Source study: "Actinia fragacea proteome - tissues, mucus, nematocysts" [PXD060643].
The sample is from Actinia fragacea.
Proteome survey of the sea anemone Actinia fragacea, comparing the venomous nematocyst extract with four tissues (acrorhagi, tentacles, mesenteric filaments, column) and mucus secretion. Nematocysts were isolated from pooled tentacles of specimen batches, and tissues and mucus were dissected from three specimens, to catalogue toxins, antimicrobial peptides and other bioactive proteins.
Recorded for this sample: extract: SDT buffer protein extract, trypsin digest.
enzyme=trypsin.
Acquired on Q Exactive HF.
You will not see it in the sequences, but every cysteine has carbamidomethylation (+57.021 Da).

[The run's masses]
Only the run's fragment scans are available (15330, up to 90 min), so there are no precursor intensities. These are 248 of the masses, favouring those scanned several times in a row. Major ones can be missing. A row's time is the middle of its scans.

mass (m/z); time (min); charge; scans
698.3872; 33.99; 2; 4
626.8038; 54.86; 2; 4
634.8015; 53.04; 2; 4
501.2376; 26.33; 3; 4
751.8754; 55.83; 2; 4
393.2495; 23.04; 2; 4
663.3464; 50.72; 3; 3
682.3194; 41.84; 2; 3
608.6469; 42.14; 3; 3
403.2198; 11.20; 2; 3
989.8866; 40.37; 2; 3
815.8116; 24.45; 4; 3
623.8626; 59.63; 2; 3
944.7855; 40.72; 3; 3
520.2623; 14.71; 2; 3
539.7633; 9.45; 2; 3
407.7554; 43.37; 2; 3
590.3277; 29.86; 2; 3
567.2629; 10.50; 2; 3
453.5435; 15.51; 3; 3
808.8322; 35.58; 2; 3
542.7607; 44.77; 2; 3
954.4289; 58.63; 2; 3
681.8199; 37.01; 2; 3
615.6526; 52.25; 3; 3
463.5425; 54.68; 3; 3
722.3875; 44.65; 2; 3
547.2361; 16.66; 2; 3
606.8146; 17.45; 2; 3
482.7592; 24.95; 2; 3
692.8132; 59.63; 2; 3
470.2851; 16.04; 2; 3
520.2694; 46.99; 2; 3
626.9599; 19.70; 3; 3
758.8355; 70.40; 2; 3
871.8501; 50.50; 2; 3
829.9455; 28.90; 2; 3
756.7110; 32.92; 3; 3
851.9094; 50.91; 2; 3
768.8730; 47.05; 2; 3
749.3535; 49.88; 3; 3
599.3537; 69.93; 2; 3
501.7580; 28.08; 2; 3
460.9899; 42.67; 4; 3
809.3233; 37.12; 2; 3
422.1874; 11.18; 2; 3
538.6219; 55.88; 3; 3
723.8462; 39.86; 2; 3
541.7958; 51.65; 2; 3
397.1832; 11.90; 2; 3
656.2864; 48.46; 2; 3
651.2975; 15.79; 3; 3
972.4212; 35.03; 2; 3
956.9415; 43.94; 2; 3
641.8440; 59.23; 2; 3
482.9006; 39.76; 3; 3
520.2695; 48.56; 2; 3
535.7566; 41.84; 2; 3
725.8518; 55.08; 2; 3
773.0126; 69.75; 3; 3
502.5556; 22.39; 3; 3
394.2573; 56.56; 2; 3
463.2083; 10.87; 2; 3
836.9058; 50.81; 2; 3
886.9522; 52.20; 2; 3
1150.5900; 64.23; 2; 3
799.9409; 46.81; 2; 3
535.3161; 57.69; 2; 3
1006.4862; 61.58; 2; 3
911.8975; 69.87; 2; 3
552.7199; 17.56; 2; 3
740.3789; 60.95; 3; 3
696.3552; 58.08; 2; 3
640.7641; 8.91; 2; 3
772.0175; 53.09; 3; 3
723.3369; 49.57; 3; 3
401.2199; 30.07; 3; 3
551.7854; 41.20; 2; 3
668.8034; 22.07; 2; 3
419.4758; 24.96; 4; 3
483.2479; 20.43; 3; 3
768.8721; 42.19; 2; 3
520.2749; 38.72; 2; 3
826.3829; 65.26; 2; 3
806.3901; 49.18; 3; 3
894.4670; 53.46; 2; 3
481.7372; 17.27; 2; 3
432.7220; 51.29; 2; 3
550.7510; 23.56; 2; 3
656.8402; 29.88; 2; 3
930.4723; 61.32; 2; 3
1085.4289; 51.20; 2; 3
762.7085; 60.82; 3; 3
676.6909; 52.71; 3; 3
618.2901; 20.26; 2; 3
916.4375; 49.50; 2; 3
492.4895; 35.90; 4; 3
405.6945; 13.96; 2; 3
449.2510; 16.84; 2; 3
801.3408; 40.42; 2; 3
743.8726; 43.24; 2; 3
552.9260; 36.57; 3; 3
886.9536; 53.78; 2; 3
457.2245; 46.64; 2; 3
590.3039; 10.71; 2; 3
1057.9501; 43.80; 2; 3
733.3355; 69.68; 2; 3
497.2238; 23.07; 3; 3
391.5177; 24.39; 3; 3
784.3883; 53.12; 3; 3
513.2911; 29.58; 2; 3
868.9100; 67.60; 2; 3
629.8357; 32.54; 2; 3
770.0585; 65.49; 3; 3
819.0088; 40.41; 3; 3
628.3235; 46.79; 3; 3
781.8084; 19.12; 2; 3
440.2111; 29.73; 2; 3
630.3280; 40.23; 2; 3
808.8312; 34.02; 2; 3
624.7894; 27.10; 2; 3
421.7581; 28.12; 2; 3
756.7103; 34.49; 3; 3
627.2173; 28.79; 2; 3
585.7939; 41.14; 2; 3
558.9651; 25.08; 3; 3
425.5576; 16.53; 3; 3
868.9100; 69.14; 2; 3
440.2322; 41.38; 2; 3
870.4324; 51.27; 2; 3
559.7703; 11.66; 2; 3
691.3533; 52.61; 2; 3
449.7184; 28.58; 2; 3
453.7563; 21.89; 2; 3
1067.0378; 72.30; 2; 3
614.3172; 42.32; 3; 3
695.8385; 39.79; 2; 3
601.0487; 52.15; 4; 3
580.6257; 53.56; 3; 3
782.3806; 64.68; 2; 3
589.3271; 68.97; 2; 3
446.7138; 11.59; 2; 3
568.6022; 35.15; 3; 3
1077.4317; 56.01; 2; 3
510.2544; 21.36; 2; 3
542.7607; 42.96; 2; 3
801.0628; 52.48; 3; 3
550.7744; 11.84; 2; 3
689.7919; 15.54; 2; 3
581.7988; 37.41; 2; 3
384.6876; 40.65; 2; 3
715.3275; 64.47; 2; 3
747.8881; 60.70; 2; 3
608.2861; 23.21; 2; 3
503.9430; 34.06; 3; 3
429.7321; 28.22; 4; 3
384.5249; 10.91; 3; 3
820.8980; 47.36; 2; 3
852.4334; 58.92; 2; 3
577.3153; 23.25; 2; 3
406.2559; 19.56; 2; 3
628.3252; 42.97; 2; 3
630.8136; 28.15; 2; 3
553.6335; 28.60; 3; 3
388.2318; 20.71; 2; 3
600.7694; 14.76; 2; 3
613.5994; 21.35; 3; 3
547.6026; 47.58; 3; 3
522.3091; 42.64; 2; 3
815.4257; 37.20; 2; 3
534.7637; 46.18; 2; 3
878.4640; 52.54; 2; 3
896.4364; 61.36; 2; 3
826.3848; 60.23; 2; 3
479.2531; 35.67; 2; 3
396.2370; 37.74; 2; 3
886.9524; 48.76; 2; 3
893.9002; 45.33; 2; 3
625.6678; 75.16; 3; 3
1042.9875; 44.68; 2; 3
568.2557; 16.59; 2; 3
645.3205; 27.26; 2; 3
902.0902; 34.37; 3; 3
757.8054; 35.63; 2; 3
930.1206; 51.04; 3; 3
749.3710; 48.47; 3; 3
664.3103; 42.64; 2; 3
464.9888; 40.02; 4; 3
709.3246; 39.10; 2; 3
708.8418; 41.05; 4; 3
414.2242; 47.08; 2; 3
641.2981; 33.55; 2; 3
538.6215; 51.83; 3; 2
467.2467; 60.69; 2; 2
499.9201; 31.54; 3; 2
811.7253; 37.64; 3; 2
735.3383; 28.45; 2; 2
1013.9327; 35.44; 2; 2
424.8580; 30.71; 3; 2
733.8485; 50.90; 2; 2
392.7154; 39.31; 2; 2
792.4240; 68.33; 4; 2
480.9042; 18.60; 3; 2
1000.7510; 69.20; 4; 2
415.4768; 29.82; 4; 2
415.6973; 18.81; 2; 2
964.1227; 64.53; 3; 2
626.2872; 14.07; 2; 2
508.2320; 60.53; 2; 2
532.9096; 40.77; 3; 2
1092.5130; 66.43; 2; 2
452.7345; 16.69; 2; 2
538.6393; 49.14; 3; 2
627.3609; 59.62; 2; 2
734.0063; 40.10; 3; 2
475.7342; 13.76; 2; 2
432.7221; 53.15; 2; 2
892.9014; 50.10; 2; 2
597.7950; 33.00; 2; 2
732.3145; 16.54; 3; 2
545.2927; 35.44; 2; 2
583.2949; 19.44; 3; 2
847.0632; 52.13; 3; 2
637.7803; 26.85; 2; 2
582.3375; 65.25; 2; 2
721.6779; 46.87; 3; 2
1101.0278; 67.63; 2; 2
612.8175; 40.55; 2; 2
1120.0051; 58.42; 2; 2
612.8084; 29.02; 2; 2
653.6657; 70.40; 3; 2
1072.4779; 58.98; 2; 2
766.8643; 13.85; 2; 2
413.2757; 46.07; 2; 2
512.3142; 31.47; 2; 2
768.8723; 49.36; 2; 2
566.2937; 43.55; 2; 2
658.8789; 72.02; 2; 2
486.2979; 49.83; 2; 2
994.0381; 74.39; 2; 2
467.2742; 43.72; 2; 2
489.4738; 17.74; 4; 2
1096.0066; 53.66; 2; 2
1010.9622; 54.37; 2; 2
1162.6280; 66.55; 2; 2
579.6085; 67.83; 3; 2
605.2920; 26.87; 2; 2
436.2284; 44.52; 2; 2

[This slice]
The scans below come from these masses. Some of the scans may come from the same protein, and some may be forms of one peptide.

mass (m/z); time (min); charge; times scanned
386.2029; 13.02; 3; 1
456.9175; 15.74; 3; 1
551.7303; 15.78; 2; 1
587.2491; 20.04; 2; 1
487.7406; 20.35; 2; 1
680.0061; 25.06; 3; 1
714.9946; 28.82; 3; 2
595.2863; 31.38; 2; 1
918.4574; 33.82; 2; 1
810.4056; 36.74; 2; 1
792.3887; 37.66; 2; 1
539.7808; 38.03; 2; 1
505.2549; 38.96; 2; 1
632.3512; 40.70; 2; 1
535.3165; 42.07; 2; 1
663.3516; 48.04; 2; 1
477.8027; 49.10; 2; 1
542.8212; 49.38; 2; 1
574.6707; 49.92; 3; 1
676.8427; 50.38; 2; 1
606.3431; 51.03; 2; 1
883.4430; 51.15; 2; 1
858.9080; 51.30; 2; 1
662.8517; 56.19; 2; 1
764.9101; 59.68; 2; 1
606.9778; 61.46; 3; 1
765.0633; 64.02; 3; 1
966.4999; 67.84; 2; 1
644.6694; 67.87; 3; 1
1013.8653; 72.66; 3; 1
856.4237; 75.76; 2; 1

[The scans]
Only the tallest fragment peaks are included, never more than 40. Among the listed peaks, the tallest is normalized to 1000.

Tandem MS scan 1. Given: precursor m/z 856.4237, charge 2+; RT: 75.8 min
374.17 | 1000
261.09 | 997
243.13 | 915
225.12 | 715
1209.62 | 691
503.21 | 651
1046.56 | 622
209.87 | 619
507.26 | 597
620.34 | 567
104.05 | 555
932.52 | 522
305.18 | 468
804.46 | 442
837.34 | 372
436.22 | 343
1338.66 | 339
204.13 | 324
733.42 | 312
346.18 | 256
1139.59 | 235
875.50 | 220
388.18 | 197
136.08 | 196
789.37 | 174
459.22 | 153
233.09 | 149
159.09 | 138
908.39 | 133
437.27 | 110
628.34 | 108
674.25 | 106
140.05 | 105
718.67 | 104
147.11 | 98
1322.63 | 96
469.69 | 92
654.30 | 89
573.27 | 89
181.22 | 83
ID: [Acetyl]-SIMEYNGAAIIAMTGK
Confidence in the match: very strong
From: Proteasome subunit beta (LOC116295665, A0A6P8HVM2, Actinia tenebrosa)
Interpreted peaks: 374.17 [b3], 261.09 [internal-ME], 243.13 [b2], 225.12 [b2-18], 1209.62 [y12], 503.21 [b4], 1046.56 [y11], 507.26 [y5], 620.34 [y6], 104.05 [imm M], 932.52 [y10], 305.18 [y3], 804.46 [y8], 837.34 [b7], 436.22 [y4], 1338.66 [y13], 204.13 [y2], 733.42 [y7], 346.18 [a3], 875.50 [y9], 136.08 [imm Y], 233.09 [internal-MT], 908.39 [b8], 147.11 [y1]

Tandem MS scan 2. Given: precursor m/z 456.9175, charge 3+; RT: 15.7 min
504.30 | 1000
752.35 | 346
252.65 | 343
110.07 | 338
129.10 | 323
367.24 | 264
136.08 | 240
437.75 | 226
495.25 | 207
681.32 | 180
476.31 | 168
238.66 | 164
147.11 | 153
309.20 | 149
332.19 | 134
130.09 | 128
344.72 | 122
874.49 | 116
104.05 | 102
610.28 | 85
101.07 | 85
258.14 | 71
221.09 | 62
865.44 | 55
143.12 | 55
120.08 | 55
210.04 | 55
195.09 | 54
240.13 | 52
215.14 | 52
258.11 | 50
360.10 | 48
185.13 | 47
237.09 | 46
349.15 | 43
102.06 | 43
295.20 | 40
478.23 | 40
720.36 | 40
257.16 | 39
ID: RPLHIAADYGQK
Confidence in the match: very strong
From: Myotrophin-like (LOC116286781, A0A6P8GY91, Actinia tenebrosa)
Interpreted peaks: 504.30 [b4], 752.35 [y7], 252.65 [b4^2], 110.07 [imm H], 129.10 [y1-18], 367.24 [b3], 136.08 [imm Y], 437.75 [b8^2], 495.25 [y4], 681.32 [y6], 476.31 [a4], 147.11 [y1], 309.20 [b5^2], 332.19 [y3], 130.09 [y1-17], 344.72 [b6^2], 874.49 [b8], 610.28 [y5], 101.07 [imm Q], 258.14 [y2-17], 221.09 [internal-YG], 865.44 [y8], 258.11 [internal-AAD], 185.13 [internal-IA], 349.15 [internal-YGQ], 478.23 [y4-17], 257.16 [y2-18]

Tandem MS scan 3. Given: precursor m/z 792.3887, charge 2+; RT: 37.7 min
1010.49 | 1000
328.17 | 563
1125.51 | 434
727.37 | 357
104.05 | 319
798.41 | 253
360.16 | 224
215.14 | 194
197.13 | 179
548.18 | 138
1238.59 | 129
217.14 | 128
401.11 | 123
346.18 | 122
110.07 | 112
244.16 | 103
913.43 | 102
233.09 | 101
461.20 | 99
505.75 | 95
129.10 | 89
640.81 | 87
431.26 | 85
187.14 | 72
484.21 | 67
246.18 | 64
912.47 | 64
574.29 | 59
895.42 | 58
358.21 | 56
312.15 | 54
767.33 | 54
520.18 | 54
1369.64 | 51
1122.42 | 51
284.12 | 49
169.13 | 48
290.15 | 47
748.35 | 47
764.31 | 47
ID: LTMIDPDAPSNANPK
Confidence in the match: very strong
From: Protein D2-like (LOC116291164, A0A6P8HEJ6, Actinia tenebrosa)
Interpreted peaks: 1010.49 [y10], 328.17 [b3-18], 1125.51 [y11], 727.37 [y7], 104.05 [imm M], 798.41 [y8], 360.16 [internal-MID], 215.14 [b2], 197.13 [b2-18], 1238.59 [y12], 346.18 [b3], 244.16 [y2], 913.43 [y9], 233.09 [internal-TM], 461.20 [internal-TMID], 505.75 [y10^2], 129.10 [y1-18], 187.14 [a2], 484.21 [internal-PSNAN], 574.29 [b5], 895.42 [y9-18], 358.21 [y3], 1369.64 [y13], 284.12 [internal-PDA]

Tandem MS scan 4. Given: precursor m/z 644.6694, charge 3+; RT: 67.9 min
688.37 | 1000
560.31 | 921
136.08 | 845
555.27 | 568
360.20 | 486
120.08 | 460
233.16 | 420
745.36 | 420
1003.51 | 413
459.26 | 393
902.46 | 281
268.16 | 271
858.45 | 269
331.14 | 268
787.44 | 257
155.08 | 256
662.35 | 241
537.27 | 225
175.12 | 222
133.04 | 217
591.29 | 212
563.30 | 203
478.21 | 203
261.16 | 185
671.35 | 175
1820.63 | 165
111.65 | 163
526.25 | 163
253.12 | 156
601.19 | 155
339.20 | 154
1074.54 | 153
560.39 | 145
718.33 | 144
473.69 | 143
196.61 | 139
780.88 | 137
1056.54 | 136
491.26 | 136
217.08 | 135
ID: LFCGLPGLATDVQTVANR
Confidence in the match: very strong
From: Proteasome subunit beta (LOC116295665, A0A6P8HVM2, Actinia tenebrosa)
Interpreted peaks: 688.37 [y6], 560.31 [y5], 555.27 [internal-PGLATD], 360.20 [y3], 120.08 [imm F], 233.16 [a2], 745.36 [b7], 1003.51 [y9], 459.26 [y4], 902.46 [y8], 268.16 [internal-GLP], 858.45 [b8], 331.14 [internal-CGL], 787.44 [y7], 155.08 [internal-PG], 662.35 [y13-18^2], 175.12 [y1], 133.04 [imm C(cam)], 591.29 [b5], 563.30 [a5], 478.21 [b4], 261.16 [b2], 671.35 [y13^2], 339.20 [internal-PGLA], 1074.54 [y10], 1056.54 [y10-18], 217.08 [internal-TD]

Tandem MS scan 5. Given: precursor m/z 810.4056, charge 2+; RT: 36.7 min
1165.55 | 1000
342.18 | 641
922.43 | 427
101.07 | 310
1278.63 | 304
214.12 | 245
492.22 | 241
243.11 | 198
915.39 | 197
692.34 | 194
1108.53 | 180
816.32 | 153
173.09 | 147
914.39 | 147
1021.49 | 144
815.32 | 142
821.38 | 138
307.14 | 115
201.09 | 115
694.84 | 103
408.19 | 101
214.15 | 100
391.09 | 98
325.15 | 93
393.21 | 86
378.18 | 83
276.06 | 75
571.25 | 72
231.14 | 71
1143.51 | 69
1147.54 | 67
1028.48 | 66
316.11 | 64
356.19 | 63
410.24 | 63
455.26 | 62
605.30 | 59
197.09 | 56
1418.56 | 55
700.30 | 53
ID: VNQIGSVTESINACK
Confidence in the match: very strong
From: Enolase (LOC116297526, A0A6P8I1G4, Actinia tenebrosa)
Interpreted peaks: 1165.55 [y11], 342.18 [b3], 922.43 [y8], 101.07 [imm Q], 1278.63 [y12], 214.12 [b2], 492.22 [y4], 243.11 [internal-NQ], 692.34 [y6], 1108.53 [y10], 1021.49 [y9], 821.38 [y7], 307.14 [y2], 694.84 [y13-18^2], 325.15 [b3-17], 378.18 [y3], 1147.54 [y11-18], 356.19 [internal-NQI], 455.26 [b4], 605.30 [y5], 197.09 [b2-17]

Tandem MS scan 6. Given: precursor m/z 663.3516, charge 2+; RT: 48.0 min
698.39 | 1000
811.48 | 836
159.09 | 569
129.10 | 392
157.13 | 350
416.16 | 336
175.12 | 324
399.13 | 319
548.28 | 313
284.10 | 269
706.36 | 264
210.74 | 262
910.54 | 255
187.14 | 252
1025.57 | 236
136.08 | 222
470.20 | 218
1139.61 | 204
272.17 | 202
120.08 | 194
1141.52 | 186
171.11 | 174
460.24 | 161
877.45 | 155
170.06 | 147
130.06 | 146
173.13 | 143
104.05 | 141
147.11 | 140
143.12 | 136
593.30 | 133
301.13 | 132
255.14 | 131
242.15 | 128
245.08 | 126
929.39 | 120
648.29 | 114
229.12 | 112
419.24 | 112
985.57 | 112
ID: WNDVIGAQGLPR
Confidence in the match: very strong
From: Hemicentin-1-like (LOC116295559, A0A6P8I2Y8, Actinia tenebrosa)
Interpreted peaks: 698.39 [y7], 811.48 [y8], 159.09 [imm W], 416.16 [b3], 175.12 [y1], 399.13 [b3-17], 284.10 [b2-17], 910.54 [y9], 1025.57 [y10], 1139.61 [y11], 272.17 [y2], 171.11 [internal-IG], 143.12 [internal-IG-28], 301.13 [b2], 255.14 [y2-17], 242.15 [internal-IGA]

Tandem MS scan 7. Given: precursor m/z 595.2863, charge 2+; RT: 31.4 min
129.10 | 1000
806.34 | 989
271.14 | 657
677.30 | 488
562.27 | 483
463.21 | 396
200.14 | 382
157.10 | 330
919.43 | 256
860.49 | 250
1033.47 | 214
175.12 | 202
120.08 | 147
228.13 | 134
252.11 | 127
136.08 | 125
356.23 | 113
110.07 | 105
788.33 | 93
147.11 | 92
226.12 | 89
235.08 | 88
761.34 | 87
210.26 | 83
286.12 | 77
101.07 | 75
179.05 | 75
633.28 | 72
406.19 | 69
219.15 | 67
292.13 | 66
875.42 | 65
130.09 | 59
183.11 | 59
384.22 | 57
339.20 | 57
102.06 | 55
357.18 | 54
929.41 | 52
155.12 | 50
ID: GVNIEDVGACR
Confidence in the match: very strong
From: Uncharacterized protein LOC116288555 isoform X2 (LOC116288555, A0A6P8HF24, Actinia tenebrosa)
Interpreted peaks: 129.10 [a2], 806.34 [y7], 271.14 [b3], 677.30 [y6], 562.27 [y5], 463.21 [y4], 200.14 [internal-NI-28], 157.10 [b2], 919.43 [y8], 1033.47 [y9], 175.12 [y1], 228.13 [internal-NI], 356.23 [a4], 788.33 [y7-18], 406.19 [y3], 384.22 [b4], 102.06 [imm E], 357.18 [internal-NIE]

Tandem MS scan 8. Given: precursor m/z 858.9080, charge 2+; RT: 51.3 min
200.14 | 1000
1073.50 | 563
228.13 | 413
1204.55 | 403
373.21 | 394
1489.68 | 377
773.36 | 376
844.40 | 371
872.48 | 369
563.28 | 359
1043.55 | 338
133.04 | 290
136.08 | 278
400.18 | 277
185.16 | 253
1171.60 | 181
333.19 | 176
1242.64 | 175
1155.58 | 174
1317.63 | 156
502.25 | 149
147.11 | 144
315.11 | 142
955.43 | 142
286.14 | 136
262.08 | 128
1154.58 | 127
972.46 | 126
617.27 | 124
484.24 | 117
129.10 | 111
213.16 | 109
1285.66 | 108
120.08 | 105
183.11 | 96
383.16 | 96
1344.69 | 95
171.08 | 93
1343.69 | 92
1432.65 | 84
ID: NIGDLMTQAGVDEPEK
Confidence in the match: very strong
From: Heat shock factor-binding protein 1 (LOC116299072, A0A6P8ICN9, Actinia tenebrosa)
Interpreted peaks: 200.14 [a2], 1073.50 [y10], 228.13 [b2], 1204.55 [y11], 373.21 [y3], 1489.68 [y14], 773.36 [y7], 844.40 [y8], 400.18 [b4], 1317.63 [y12], 502.25 [y4], 147.11 [y1], 955.43 [y9-17], 286.14 [internal-IGD], 972.46 [y9], 617.27 [y5], 484.24 [y4-18], 129.10 [y1-18], 383.16 [b4-17], 1432.65 [y13]
Probable co-eluting peptide: LVCTAQGNPLVTEWK/2 at m/z 858.44, with 213.16 [b2], 333.19 [y2], 563.28 [y4], 872.48 [y7], 1043.55 [y9], 1242.64 [y11], 1343.69 [y12]

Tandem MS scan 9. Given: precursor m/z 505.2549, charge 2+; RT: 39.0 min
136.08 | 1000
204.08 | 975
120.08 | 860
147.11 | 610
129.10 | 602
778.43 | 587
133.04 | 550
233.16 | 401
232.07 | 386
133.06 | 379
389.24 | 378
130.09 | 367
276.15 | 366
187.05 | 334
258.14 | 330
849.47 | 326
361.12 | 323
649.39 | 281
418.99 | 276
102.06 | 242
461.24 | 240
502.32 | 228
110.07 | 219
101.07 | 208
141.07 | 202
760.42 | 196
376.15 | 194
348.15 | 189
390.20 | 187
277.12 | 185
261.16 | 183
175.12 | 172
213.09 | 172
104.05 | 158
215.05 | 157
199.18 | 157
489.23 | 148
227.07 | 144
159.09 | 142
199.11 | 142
ID: CAEFLLEK
Confidence in the match: very strong
From: Myotrophin-like (LOC116286781, A0A6P8GY91, Actinia tenebrosa)
Interpreted peaks: 204.08 [a2], 120.08 [imm F], 147.11 [y1], 129.10 [y1-18], 778.43 [y6], 133.04 [a1], 233.16 [internal-FL-28], 232.07 [b2], 389.24 [y3], 130.09 [y1-17], 276.15 [y2], 258.14 [y2-18], 849.47 [y7], 361.12 [b3], 649.39 [y5], 102.06 [imm E], 461.24 [internal-AEFL], 502.32 [y4], 760.42 [y6-18], 348.15 [internal-AEF], 390.20 [internal-EFL], 277.12 [internal-EF], 261.16 [internal-FL]

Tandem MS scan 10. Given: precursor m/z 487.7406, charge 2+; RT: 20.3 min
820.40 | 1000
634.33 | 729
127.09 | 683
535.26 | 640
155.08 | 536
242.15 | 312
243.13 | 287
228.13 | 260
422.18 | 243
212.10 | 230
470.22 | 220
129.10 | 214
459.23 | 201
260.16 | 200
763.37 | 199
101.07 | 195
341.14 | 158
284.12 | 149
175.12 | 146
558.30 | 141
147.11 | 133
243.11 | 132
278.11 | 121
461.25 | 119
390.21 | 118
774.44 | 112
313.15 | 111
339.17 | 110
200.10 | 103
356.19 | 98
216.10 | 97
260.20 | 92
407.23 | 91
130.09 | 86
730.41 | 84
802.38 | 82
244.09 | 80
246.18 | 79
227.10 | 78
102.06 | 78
ID: GPGEVLCSR
Confidence in the match: very strong
From: Protein/nucleic acid deglycase DJ-1-like (LOC116308103, A0A6P8J3W3, Actinia tenebrosa)
Interpreted peaks: 820.40 [y7], 634.33 [y5], 127.09 [a2], 535.26 [y4], 155.08 [b2], 422.18 [y3], 212.10 [b3], 459.23 [y8^2], 763.37 [y6], 341.14 [b4], 284.12 [internal-PGE], 175.12 [y1], 313.15 [a4], 802.38 [y7-18], 102.06 [imm E]

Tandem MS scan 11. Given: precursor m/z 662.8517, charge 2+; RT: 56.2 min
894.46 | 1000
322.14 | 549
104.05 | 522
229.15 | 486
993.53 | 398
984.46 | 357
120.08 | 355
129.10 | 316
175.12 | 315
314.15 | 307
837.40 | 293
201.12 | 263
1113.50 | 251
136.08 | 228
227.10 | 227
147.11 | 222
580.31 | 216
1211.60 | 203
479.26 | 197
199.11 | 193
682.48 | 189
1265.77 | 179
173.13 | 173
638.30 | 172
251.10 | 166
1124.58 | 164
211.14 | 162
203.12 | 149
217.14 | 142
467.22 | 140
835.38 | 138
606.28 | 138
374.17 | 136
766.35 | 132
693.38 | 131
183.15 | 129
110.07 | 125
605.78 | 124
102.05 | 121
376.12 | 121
ID: LSMVSNLLYER
Confidence in the match: very strong
From: Proteasome subunit beta (LOC116295665, A0A6P8HVM2, Actinia tenebrosa)
Interpreted peaks: 894.46 [y7], 104.05 [imm M], 993.53 [y8], 175.12 [y1], 314.15 [b3-18], 201.12 [b2], 136.08 [imm Y], 580.31 [y4], 1211.60 [y10], 173.13 [a2], 1124.58 [y9], 467.22 [y3], 693.38 [y5], 102.05 [imm E]

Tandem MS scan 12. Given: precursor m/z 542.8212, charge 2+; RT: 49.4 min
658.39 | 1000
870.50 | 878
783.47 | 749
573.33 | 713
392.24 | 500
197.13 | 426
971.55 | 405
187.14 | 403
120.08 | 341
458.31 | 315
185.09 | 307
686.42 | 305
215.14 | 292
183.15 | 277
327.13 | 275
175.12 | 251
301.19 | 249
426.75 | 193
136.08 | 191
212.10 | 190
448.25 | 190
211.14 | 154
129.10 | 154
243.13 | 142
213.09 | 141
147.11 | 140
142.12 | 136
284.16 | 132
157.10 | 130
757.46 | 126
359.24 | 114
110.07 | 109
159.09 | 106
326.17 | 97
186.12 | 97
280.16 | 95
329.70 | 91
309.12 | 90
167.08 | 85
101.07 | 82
ID: ITSPIDVIAR
Confidence in the match: very strong
From: Nesprin-1-like (LOC116308019, A0A6P8J3K3, Actinia tenebrosa)
Interpreted peaks: 870.50 [y8], 783.47 [y7], 573.33 [y5], 392.24 [y7^2], 197.13 [b2-18], 971.55 [y9], 187.14 [a2], 458.31 [y4], 185.09 [internal-SP], 686.42 [y6], 215.14 [b2], 183.15 [internal-PI-28], 175.12 [y1], 426.75 [y8-18^2], 211.14 [internal-PI], 284.16 [b3-18], 157.10 [internal-SP-28], 359.24 [y3], 326.17 [internal-PID], 167.08 [internal-SP-18]
Probable co-eluting peptide: DPNVPLFGPK/2 at m/z 542.30, with 147.11 [y1], 213.09 [b2], 301.19 [y3], 327.13 [b3], 448.25 [y4], 658.39 [y6], 757.46 [y7]

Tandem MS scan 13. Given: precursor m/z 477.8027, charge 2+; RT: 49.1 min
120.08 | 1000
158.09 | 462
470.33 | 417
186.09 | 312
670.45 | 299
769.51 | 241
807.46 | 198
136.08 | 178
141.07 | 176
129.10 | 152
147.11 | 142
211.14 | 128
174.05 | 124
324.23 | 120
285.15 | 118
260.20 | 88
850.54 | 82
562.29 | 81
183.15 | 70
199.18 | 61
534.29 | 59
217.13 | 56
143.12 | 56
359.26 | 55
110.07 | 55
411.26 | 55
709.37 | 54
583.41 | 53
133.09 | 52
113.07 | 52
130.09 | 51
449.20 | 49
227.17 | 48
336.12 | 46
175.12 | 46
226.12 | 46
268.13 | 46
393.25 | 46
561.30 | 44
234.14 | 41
ID: NAVSLPLLK
Confidence in the match: very strong
From: Purple acid phosphatase (LOC116307841, A0A6P8J307, Actinia tenebrosa)
Interpreted peaks: 158.09 [a2], 470.33 [y4], 186.09 [b2], 670.45 [y6], 769.51 [y7], 129.10 [y1-18], 147.11 [y1], 211.14 [internal-LP], 324.23 [internal-LPL], 285.15 [b3], 260.20 [y2], 183.15 [internal-LP-28], 199.18 [internal-LL-28], 411.26 [internal-SLPL], 583.41 [y5], 130.09 [y1-17], 227.17 [internal-LL], 268.13 [b3-17]

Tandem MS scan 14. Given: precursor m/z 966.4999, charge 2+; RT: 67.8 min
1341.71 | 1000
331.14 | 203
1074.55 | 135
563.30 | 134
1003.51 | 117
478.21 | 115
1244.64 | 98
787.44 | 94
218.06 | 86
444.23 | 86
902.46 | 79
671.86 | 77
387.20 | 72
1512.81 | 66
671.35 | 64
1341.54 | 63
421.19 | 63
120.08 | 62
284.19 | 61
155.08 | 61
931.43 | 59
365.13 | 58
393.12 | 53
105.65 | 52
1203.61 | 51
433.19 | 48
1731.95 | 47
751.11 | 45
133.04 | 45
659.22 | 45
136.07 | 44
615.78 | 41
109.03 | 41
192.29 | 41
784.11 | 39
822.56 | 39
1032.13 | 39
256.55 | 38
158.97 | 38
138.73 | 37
Same neutral mass as scan 4, in a different charge state and at about the same time. The peaks in common include that scan's b4, y7, y8, y9, y10 and y13^2.
ID: LFCGLPGLATDVQTVANR
Confidence in the match: strong
From: Proteasome subunit beta (LOC116295665, A0A6P8HVM2, Actinia tenebrosa)
Interpreted peaks: 1341.71 [y13], 331.14 [internal-CGL], 1074.55 [y10], 1003.51 [y9], 478.21 [b4], 1244.64 [b12], 787.44 [y7], 218.06 [internal-CG], 902.46 [y8], 671.86 [y13^2 M+1], 671.35 [y13^2], 421.19 [b3], 120.08 [imm F], 155.08 [internal-PG], 365.13 [internal-FCG], 133.04 [imm C(cam)]

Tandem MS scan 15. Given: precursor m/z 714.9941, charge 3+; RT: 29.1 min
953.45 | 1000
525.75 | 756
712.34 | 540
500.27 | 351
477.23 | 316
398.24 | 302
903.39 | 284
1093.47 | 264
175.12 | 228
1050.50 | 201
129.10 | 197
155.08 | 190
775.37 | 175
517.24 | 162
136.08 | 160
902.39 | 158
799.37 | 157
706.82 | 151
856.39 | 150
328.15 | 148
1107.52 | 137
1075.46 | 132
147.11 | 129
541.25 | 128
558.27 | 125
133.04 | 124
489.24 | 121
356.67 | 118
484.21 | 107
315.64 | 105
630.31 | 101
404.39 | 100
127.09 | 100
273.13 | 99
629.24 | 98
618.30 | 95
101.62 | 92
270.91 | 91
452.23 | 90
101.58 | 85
ID: none found

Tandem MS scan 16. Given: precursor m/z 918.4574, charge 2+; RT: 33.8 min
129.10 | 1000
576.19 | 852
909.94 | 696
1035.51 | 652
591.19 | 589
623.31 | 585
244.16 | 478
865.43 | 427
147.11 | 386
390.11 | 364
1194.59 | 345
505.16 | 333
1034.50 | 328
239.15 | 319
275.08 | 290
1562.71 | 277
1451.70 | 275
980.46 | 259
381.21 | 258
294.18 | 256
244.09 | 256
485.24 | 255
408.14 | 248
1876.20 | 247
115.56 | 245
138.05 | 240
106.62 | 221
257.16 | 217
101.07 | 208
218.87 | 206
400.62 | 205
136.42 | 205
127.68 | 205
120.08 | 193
ID: KQQEQTLDEINQSFK
Confidence in the match: very strong
From: Allograft inflammatory factor 1-like isoform X1 (LOC116296482, A0A6P8I5U8, Actinia tenebrosa)
Interpreted peaks: 129.10 [y1-18], 909.94 [precursor-17^2], 623.31 [y5], 865.43 [y7], 147.11 [y1], 1194.59 [y10], 239.15 [b2-18], 1562.71 [y13-17], 1451.70 [y12], 980.46 [y8], 381.21 [y3], 294.18 [y2], 257.16 [b2], 101.07 [imm Q], 120.08 [imm F]

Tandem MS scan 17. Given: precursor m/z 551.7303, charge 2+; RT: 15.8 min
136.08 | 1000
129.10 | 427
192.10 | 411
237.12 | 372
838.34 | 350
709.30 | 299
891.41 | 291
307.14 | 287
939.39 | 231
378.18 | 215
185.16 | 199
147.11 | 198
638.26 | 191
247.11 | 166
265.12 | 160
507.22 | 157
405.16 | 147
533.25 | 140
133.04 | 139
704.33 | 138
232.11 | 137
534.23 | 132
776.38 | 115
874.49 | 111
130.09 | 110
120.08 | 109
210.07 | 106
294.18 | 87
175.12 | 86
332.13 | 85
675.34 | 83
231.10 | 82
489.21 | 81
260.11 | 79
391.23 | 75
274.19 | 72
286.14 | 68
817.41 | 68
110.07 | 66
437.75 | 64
ID: YTEAMEACK
Confidence in the match: very strong
From: 14-3-3-like protein 2 (LOC116286467, A0A6P8H7Y1, Actinia tenebrosa)
Interpreted peaks: 136.08 [imm Y], 129.10 [y1-18], 237.12 [a2], 838.34 [y7], 709.30 [y6], 307.14 [y2], 939.39 [y8], 378.18 [y3], 147.11 [y1], 638.26 [y5], 247.11 [b2-18], 265.12 [b2], 507.22 [y4], 133.04 [imm C(cam)], 130.09 [y1-17], 332.13 [internal-EAM], 231.10 [internal-TE], 489.21 [y4-18]

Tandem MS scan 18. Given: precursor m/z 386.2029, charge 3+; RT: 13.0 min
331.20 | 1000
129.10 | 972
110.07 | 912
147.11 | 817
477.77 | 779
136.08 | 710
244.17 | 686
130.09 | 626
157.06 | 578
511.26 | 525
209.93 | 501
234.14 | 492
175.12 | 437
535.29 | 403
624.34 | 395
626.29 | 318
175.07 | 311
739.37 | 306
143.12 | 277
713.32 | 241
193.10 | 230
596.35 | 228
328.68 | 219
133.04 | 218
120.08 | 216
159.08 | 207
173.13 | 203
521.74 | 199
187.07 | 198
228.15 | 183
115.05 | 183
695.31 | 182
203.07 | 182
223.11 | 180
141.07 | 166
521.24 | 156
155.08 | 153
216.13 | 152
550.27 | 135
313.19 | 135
ID: DSFIYSLPSK
Confidence in the match: strong
From: Ubiquitin carboxyl-terminal hydrolase 40-like isoform X1 (LOC116298133, A0A6P8IAU0, Actinia tenebrosa)
Interpreted peaks: 331.20 [y3], 129.10 [y1-18], 147.11 [y1], 477.77 [y8^2], 136.08 [imm Y], 130.09 [y1-17], 234.14 [y2], 175.07 [a2], 713.32 [b6], 120.08 [imm F], 695.31 [b6-18], 203.07 [b2], 216.13 [y2-18], 313.19 [y3-18]

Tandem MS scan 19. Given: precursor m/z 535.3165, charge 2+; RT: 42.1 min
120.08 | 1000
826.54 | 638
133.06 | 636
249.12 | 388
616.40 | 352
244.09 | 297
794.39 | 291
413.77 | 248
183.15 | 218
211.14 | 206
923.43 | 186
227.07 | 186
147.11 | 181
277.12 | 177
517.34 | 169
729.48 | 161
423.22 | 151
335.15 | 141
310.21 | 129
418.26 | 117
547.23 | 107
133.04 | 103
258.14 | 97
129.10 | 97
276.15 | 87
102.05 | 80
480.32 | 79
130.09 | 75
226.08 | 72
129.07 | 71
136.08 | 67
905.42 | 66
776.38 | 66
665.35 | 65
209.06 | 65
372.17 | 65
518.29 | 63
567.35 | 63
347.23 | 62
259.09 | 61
ID: DQPLVVASIK
Confidence in the match: very strong
From: Nesprin-1-like (LOC116308019, A0A6P8J3K3, Actinia tenebrosa)
Interpreted peaks: 826.54 [y8], 616.40 [y6], 244.09 [b2], 413.77 [y8^2], 227.07 [b2-17], 147.11 [y1], 517.34 [y5], 729.48 [y7], 310.21 [internal-PLV], 418.26 [y4], 258.14 [internal-VAS], 129.10 [y1-18], 480.32 [internal-PLVVA], 130.09 [y1-17], 226.08 [b2-18], 567.35 [internal-PLVVAS], 347.23 [y3]

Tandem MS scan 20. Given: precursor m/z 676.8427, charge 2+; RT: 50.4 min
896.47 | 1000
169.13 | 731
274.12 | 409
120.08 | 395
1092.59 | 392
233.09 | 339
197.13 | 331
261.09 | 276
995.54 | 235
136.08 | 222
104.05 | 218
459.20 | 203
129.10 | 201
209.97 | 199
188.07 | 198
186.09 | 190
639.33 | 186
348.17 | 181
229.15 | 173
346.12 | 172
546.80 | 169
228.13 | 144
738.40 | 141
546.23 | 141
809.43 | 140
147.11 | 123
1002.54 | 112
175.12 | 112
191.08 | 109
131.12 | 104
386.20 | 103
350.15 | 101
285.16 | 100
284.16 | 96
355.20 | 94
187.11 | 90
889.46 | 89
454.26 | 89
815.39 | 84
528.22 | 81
ID: MEPVSAVYDTIK
Confidence in the match: very strong
From: Nesprin-1-like (LOC116308019, A0A6P8J3K3, Actinia tenebrosa)
Interpreted peaks: 896.47 [y8], 169.13 [internal-PV-28], 1092.59 [y10], 233.09 [a2], 197.13 [internal-PV], 261.09 [b2], 995.54 [y9], 136.08 [imm Y], 104.05 [imm M], 129.10 [y1-18], 639.33 [y5], 546.80 [y10^2], 738.40 [y6], 809.43 [y7], 147.11 [y1], 284.16 [internal-PVS], 355.20 [internal-PVSA], 187.11 [internal-VS], 454.26 [internal-PVSAV]

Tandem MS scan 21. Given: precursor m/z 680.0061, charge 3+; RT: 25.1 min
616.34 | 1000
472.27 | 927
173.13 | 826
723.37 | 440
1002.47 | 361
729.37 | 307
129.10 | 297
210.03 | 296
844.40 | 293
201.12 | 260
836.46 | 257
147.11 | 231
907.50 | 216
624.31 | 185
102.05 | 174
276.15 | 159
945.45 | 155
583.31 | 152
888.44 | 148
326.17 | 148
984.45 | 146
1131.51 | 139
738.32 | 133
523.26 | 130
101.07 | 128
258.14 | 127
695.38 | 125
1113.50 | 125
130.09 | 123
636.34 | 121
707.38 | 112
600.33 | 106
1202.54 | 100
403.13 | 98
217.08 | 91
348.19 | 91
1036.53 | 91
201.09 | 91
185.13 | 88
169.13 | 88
ID: TVTQHGVLAEGTDEQPVEK
Confidence in the match: very strong
From: Nesprin-1-like (LOC116308019, A0A6P8J3K3, Actinia tenebrosa)
Interpreted peaks: 472.27 [y4], 173.13 [a2], 723.37 [b7], 1002.47 [y9], 729.37 [y6], 129.10 [y1-18], 844.40 [y7], 201.12 [b2], 836.46 [b8], 147.11 [y1], 907.50 [b9], 624.31 [b6], 102.05 [imm E], 276.15 [y2], 945.45 [y8], 583.31 [y5-17], 326.17 [internal-PVE], 984.45 [y9-18], 1131.51 [y10], 101.07 [imm Q], 258.14 [y2-18], 695.38 [a7], 1113.50 [y10-18], 130.09 [y1-17], 600.33 [y5], 1202.54 [y11], 217.08 [internal-TD], 1036.53 [b10], 201.09 [internal-AE], 185.13 [internal-LA]

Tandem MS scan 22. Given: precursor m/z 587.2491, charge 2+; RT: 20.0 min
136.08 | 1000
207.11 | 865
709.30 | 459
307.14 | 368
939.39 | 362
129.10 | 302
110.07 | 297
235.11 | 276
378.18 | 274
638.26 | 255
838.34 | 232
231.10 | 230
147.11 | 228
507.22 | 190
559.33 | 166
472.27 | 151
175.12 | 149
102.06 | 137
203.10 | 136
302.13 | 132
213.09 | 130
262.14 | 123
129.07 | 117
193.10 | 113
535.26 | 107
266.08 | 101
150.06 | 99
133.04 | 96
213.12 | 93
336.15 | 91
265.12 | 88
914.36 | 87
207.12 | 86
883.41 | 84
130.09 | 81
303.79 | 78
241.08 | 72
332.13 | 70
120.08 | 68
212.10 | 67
Compared with scan 17, this peptide measures about 71.04 Da heavier. The peaks in common include scan 17's y1, y2, y3, y4, y5, y6, y7 and y8. Shifted by that mass: that scan's b2 to 336.15 (b3 here).
ID: AYTEAMEACK
Confidence in the match: very strong
From: 14-3-3-like protein 2 (LOC116286467, A0A6P8H7Y1, Actinia tenebrosa)
Interpreted peaks: 136.08 [imm Y], 207.11 [a2], 709.30 [y6], 307.14 [y2], 939.39 [y8], 129.10 [y1-18], 235.11 [b2], 378.18 [y3], 638.26 [y5], 838.34 [y7], 231.10 [internal-TE], 147.11 [y1], 507.22 [y4], 102.06 [imm E], 203.10 [internal-TE-28], 302.13 [internal-TEA], 213.09 [internal-TE-18], 133.04 [imm C(cam)], 336.15 [b3], 265.12 [internal-YT], 130.09 [y1-17], 332.13 [internal-EAM]

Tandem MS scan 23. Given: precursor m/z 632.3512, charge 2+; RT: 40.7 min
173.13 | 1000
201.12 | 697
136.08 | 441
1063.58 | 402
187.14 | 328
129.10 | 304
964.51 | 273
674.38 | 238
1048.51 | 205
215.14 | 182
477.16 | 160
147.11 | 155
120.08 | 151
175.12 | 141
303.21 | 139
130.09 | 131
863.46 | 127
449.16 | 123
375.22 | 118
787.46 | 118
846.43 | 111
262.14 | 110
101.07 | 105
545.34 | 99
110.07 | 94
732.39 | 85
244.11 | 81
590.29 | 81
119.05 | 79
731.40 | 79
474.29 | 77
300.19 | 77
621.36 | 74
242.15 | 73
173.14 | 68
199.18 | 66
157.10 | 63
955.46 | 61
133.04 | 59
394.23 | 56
ID: TVVTNQFVLDK
Confidence in the match: very strong
From: Nesprin-1-like (LOC116308019, A0A6P8J3K3, Actinia tenebrosa)
Interpreted peaks: 173.13 [a2], 201.12 [b2], 1063.58 [y9], 129.10 [y1-18], 964.51 [y8], 147.11 [y1], 120.08 [imm F], 130.09 [y1-17], 863.46 [y7], 375.22 [y3], 846.43 [y7-17], 262.14 [y2], 101.07 [imm Q], 732.39 [y6-17], 731.40 [y6-18], 474.29 [y4], 300.19 [b3], 621.36 [y5]

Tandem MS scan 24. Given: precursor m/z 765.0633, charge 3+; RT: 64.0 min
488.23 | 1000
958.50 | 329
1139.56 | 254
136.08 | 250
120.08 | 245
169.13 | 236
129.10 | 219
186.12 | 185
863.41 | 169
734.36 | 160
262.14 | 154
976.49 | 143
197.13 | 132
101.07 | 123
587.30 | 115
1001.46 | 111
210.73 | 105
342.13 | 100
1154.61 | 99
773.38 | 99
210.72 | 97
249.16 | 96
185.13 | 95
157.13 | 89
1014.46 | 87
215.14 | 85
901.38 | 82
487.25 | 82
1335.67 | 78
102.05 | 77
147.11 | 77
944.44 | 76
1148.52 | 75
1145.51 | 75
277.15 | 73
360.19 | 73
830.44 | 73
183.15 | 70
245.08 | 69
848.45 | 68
ID: GKPIFESAQPVYLEFVPEDK
Confidence in the match: very strong
From: Nesprin-1-like (LOC116308019, A0A6P8J3K3, Actinia tenebrosa)
Interpreted peaks: 488.23 [y4], 958.50 [b9], 1139.56 [y9], 136.08 [imm Y], 120.08 [imm F], 169.13 [internal-PV-28], 129.10 [y1-18], 186.12 [b2], 863.41 [y7], 734.36 [y6], 262.14 [y2], 976.49 [y8], 197.13 [internal-PV], 101.07 [imm Q], 587.30 [y5], 342.13 [internal-PED], 1154.61 [b11], 249.16 [internal-YL-28], 487.25 [internal-PIFE], 1335.67 [y11], 102.05 [imm E], 147.11 [y1], 277.15 [internal-YL], 360.19 [internal-PVY], 830.44 [b8], 245.08 [internal-ED]

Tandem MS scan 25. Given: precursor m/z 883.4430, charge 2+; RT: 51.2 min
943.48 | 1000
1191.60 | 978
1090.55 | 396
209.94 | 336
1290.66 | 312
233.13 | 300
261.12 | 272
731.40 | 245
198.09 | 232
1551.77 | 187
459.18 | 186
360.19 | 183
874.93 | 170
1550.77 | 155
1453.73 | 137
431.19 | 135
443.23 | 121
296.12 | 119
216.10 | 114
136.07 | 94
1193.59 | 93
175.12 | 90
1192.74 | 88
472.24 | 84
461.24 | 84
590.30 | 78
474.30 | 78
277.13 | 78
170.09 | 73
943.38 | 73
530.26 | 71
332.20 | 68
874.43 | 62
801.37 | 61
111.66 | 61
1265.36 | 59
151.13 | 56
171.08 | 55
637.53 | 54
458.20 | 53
ID: QSPYVTFPDQEVTVR
Confidence in the match: very strong
From: Nesprin-1-like (LOC116308019, A0A6P8J3K3, Actinia tenebrosa)
Interpreted peaks: 943.48 [y8], 1191.60 [y10], 1090.55 [y9], 1290.66 [y11], 233.13 [internal-PY-28], 261.12 [internal-PY], 731.40 [y6], 198.09 [b2-18], 1551.77 [y13 M+1], 459.18 [b4-17], 360.19 [internal-PYV], 874.93 [precursor-17^2], 1550.77 [y13], 1453.73 [y12], 296.12 [b3-17], 216.10 [b2], 136.07 [imm Y], 175.12 [y1], 472.24 [y8^2], 461.24 [internal-PYVT], 474.30 [y4], 874.43 [precursor-18^2], 458.20 [b4-18]

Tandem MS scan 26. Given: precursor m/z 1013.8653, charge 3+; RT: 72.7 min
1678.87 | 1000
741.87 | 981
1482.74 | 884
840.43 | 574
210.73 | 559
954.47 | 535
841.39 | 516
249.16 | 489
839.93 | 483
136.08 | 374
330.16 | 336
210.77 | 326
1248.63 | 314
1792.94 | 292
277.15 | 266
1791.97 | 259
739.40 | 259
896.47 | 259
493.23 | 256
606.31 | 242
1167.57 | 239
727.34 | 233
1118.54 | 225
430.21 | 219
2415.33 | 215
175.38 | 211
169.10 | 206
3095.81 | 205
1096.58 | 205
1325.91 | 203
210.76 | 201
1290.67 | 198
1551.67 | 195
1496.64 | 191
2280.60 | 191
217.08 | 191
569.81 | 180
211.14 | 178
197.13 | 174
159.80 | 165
ID: YISELAGNSTVILPVPAFNVINGGSHAGNK
Confidence in the match: strong
From: Enolase (LOC116297526, A0A6P8I1G4, Actinia tenebrosa)
Interpreted peaks: 1678.87 [y17], 741.87 [y15^2], 1482.74 [y15], 840.43 [y17^2 M+1], 954.47 [y10], 841.39 [y9], 249.16 [a2], 839.93 [y17^2], 136.08 [imm Y], 330.16 [internal-ISE], 1248.63 [b12], 277.15 [b2], 1791.97 [y18], 896.47 [y18^2], 493.23 [b4], 606.31 [b5], 1167.57 [y12], 727.34 [y8], 1118.54 [b11-17], 430.21 [internal-PAFN], 169.10 [internal-PA], 1096.58 [y22^2], 217.08 [internal-SE], 211.14 [internal-LP], 197.13 [internal-PV]

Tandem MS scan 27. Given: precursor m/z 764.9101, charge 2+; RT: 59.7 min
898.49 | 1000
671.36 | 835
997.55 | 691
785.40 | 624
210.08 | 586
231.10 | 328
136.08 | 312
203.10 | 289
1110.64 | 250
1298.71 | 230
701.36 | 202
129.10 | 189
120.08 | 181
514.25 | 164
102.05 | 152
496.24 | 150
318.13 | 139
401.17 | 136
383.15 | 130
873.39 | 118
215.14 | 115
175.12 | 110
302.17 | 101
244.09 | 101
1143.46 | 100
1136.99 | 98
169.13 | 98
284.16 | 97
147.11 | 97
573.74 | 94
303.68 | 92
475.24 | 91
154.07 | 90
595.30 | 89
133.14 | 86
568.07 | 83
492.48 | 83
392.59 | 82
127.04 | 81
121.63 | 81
ID: TESTLVLNPVNWR
Confidence in the match: very strong
From: Hemicentin-1-like (LOC116295559, A0A6P8I2Y8, Actinia tenebrosa)
Interpreted peaks: 898.49 [y7], 671.36 [y5], 997.55 [y8], 785.40 [y6], 231.10 [b2], 203.10 [a2], 1110.64 [y9], 1298.71 [y11], 514.25 [b5-18], 102.05 [imm E], 318.13 [b3], 401.17 [b4-18], 215.14 [internal-TL], 175.12 [y1], 302.17 [internal-STL], 284.16 [internal-STL-18], 475.24 [y3]

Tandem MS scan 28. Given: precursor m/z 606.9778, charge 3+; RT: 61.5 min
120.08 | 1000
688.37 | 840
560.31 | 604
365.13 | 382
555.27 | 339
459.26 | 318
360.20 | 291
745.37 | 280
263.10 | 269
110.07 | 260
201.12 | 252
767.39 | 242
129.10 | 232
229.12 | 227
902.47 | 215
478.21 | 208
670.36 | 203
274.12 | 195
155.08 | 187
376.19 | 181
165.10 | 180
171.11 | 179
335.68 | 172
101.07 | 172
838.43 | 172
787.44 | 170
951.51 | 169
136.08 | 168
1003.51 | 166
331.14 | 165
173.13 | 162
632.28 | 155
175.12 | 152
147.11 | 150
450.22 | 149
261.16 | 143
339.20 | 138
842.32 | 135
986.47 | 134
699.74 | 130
Compared with scan 14, the neutral mass is about 113.07 Da lighter. Recurring here: that scan's y7, y8 and y9. Moved by the same mass: scan 14's b4 to 365.13 (b3 here).
ID: FCGLPGLATDVQTVANR
Confidence in the match: very strong
From: Proteasome subunit beta (LOC116295665, A0A6P8HVM2, Actinia tenebrosa)
Interpreted peaks: 120.08 [imm F], 688.37 [y6], 560.31 [y5], 365.13 [b3], 555.27 [internal-PGLATD], 459.26 [y4], 360.20 [y3], 745.37 [b7], 201.12 [internal-TV], 902.47 [y8], 478.21 [b4], 670.36 [y6-18], 155.08 [internal-PG], 171.11 [internal-GL], 335.68 [y6-18^2], 101.07 [imm Q], 787.44 [y7], 1003.51 [y9], 331.14 [internal-CGL], 173.13 [internal-TV-28], 632.28 [b6], 175.12 [y1], 450.22 [a4], 339.20 [internal-PGLA]

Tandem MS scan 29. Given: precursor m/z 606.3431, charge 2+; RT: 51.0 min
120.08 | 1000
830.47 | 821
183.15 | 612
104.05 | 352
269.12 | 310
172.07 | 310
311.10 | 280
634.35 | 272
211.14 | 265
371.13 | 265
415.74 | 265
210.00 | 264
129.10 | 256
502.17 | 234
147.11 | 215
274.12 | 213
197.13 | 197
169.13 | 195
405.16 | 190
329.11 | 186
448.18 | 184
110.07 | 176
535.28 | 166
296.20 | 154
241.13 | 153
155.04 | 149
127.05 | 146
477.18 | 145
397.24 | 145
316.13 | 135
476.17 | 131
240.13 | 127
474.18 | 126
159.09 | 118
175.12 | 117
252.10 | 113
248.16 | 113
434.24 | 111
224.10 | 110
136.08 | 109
ID: GNPLPVVTWTK
Confidence in the match: very strong
From: Immunoglobulin superfamily member 10-like (LOC116302848, A0A6P8INL5, Actinia tenebrosa)
Interpreted peaks: 830.47 [y7], 269.12 [b3], 172.07 [b2], 634.35 [y5], 415.74 [y7^2], 129.10 [y1-18], 147.11 [y1], 535.28 [y4], 296.20 [internal-PVV], 241.13 [a3], 155.04 [b2-17], 397.24 [internal-PVVT], 159.09 [imm W], 252.10 [b3-17], 248.16 [y2], 434.24 [y3]

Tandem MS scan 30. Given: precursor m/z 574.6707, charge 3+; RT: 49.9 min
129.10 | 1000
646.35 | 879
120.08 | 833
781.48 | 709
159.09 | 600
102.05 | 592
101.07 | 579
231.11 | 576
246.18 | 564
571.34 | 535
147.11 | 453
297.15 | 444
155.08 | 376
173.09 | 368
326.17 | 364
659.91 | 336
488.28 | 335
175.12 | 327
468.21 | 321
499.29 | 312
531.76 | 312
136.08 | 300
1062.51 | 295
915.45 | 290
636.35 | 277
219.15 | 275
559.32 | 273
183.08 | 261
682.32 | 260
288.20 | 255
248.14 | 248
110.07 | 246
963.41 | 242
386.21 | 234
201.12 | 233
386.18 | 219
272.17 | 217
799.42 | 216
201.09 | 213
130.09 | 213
ID: QFQPAQLKPLPIDVK
Confidence in the match: strong
From: Uncharacterized protein LOC116288302 (LOC116288302, A0A6P8HED8, Actinia tenebrosa)
Interpreted peaks: 129.10 [y1-18], 120.08 [imm F], 781.48 [y7], 101.07 [a1], 246.18 [y2], 571.34 [y5], 147.11 [y1], 297.15 [internal-QPA], 326.17 [internal-PID], 659.91 [y12^2], 682.32 [b6-18], 248.14 [a2], 386.18 [b3-18], 130.09 [y1-17]
Probable co-eluting peptide: EAEGSWFDYHLNPR/3 at m/z 574.26, with 175.12 [y1], 201.09 [b2], 272.17 [y2], 386.21 [y3], 499.29 [y4], 636.35 [y5], 799.42 [y6]

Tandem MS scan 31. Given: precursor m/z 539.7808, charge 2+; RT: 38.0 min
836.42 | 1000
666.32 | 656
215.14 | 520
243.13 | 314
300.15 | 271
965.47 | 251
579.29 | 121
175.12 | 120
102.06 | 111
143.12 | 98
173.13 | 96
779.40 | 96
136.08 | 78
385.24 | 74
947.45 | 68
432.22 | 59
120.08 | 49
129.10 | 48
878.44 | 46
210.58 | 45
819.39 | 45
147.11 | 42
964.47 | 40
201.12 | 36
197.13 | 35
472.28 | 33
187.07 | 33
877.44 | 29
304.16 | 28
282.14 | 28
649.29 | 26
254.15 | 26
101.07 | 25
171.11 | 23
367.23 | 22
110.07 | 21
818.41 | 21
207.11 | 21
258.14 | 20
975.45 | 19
ID: LEGISFQER
Confidence in the match: very strong
From: Protein D2-like (LOC116291164, A0A6P8HEJ6, Actinia tenebrosa)
Interpreted peaks: 836.42 [y7], 666.32 [y5], 215.14 [a2], 243.13 [b2], 300.15 [b3], 965.47 [y8], 579.29 [y4], 175.12 [y1], 102.06 [imm E], 143.12 [internal-GI-28], 173.13 [internal-IS-28], 779.40 [y6], 947.45 [y8-18], 432.22 [y3], 120.08 [imm F], 819.39 [y7-17], 201.12 [internal-IS], 187.07 [internal-EG], 304.16 [y2], 282.14 [b3-18], 649.29 [y5-17], 101.07 [imm Q], 171.11 [internal-GI], 818.41 [y7-18], 258.14 [internal-GIS]

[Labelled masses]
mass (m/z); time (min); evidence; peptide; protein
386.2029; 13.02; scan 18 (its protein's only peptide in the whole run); DSFIYSLPSK; Ubiquitin carboxyl-terminal hydrolase 40-like isoform X1 (A0A6P8IAU0) (rests on one peptide)
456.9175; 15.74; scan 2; RPLHIAADYGQK; Myotrophin-like (A0A6P8GY91)
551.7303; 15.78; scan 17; YTEAMEACK; 14-3-3-like protein 2 (A0A6P8H7Y1)
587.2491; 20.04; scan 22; AYTEAMEACK; 14-3-3-like protein 2 (A0A6P8H7Y1)
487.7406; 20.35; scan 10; GPGEVLCSR; Protein/nucleic acid deglycase DJ-1-like (A0A6P8J3W3)
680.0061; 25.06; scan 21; TVTQHGVLAEGTDEQPVEK; Nesprin-1-like (A0A6P8J3K3)
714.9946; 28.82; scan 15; unknown; -
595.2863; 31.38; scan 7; GVNIEDVGACR; Uncharacterized protein LOC116288555 isoform X2 (A0A6P8HF24)
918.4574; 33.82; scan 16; KQQEQTLDEINQSFK; Allograft inflammatory factor 1-like isoform X1 (A0A6P8I5U8)
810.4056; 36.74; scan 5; VNQIGSVTESINACK; Enolase (A0A6P8I1G4)
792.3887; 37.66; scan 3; LTMIDPDAPSNANPK; Protein D2-like (A0A6P8HEJ6)
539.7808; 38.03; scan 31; LEGISFQER; Protein D2-like (A0A6P8HEJ6)
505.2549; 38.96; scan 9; CAEFLLEK; Myotrophin-like (A0A6P8GY91)
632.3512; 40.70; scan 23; TVVTNQFVLDK; Nesprin-1-like (A0A6P8J3K3)
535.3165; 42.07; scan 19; DQPLVVASIK; Nesprin-1-like (A0A6P8J3K3)
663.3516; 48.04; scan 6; WNDVIGAQGLPR; Hemicentin-1-like (A0A6P8I2Y8)
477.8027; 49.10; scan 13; NAVSLPLLK; Purple acid phosphatase (A0A6P8J307)
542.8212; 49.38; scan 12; ITSPIDVIAR; Nesprin-1-like (A0A6P8J3K3)
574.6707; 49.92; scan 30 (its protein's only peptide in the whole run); QFQPAQLKPLPIDVK; Uncharacterized protein LOC116288302 (A0A6P8HED8) (rests on one peptide)
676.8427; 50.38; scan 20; MEPVSAVYDTIK; Nesprin-1-like (A0A6P8J3K3)
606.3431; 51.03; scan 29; GNPLPVVTWTK; Immunoglobulin superfamily member 10-like (A0A6P8INL5)
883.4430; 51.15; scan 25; QSPYVTFPDQEVTVR; Nesprin-1-like (A0A6P8J3K3)
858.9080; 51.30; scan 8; NIGDLMTQAGVDEPEK; Heat shock factor-binding protein 1 (A0A6P8ICN9)
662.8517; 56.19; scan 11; LSMVSNLLYER; Proteasome subunit beta (A0A6P8HVM2)
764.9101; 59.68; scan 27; TESTLVLNPVNWR; Hemicentin-1-like (A0A6P8I2Y8)
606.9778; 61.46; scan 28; FCGLPGLATDVQTVANR; Proteasome subunit beta (A0A6P8HVM2)
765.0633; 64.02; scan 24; GKPIFESAQPVYLEFVPEDK; Nesprin-1-like (A0A6P8J3K3)
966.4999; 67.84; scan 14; LFCGLPGLATDVQTVANR; Proteasome subunit beta (A0A6P8HVM2)
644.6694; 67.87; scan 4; LFCGLPGLATDVQTVANR; Proteasome subunit beta (A0A6P8HVM2)
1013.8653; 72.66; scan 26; YISELAGNSTVILPVPAFNVINGGSHAGNK; Enolase (A0A6P8I1G4)
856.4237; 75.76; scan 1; [Acetyl]-SIMEYNGAAIIAMTGK; Proteasome subunit beta (A0A6P8HVM2)

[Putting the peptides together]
- Scans 1, 4, 11, 14 and 28: 4 peptides of Proteasome subunit beta (LOC116295665, A0A6P8HVM2, Actinia tenebrosa). These scans cover residues 2-17, 49-66 and 88-98 of its 205 residues.
- Scans 2 and 9: 2 peptides of Myotrophin-like (LOC116286781, A0A6P8GY91, Actinia tenebrosa). These scans cover residues 37-48 and 83-90 of its 123 residues.
- Scans 3 and 31: 2 peptides of Protein D2-like (LOC116291164, A0A6P8HEJ6, Actinia tenebrosa). These scans cover residues 84-98 and 154-162 of its 189 residues.
- Scans 5 and 26: 2 peptides of Enolase (LOC116297526, A0A6P8I1G4, Actinia tenebrosa). These scans cover residues 179-208 and 391-405 of its 480 residues.
- Scans 6 and 27: 2 peptides of Hemicentin-1-like (LOC116295559, A0A6P8I2Y8, Actinia tenebrosa). These scans cover residues 1151-1163 and 1613-1624 of its 2152 residues.
- Scans 12, 19, 20, 21, 23, 24 and 25: 7 peptides of Nesprin-1-like (LOC116308019, A0A6P8J3K3, Actinia tenebrosa). These scans cover residues 2532-2542, 2616-2634, 2653-2672, 3709-3723, 9526-9535, 9951-9960 and 10015-10026 of its 13081 residues.
- Scans 17 and 22: 2 peptides of 14-3-3-like protein 2 (LOC116286467, A0A6P8H7Y1, Actinia tenebrosa). These scans cover residues 150-159 of its 242 residues.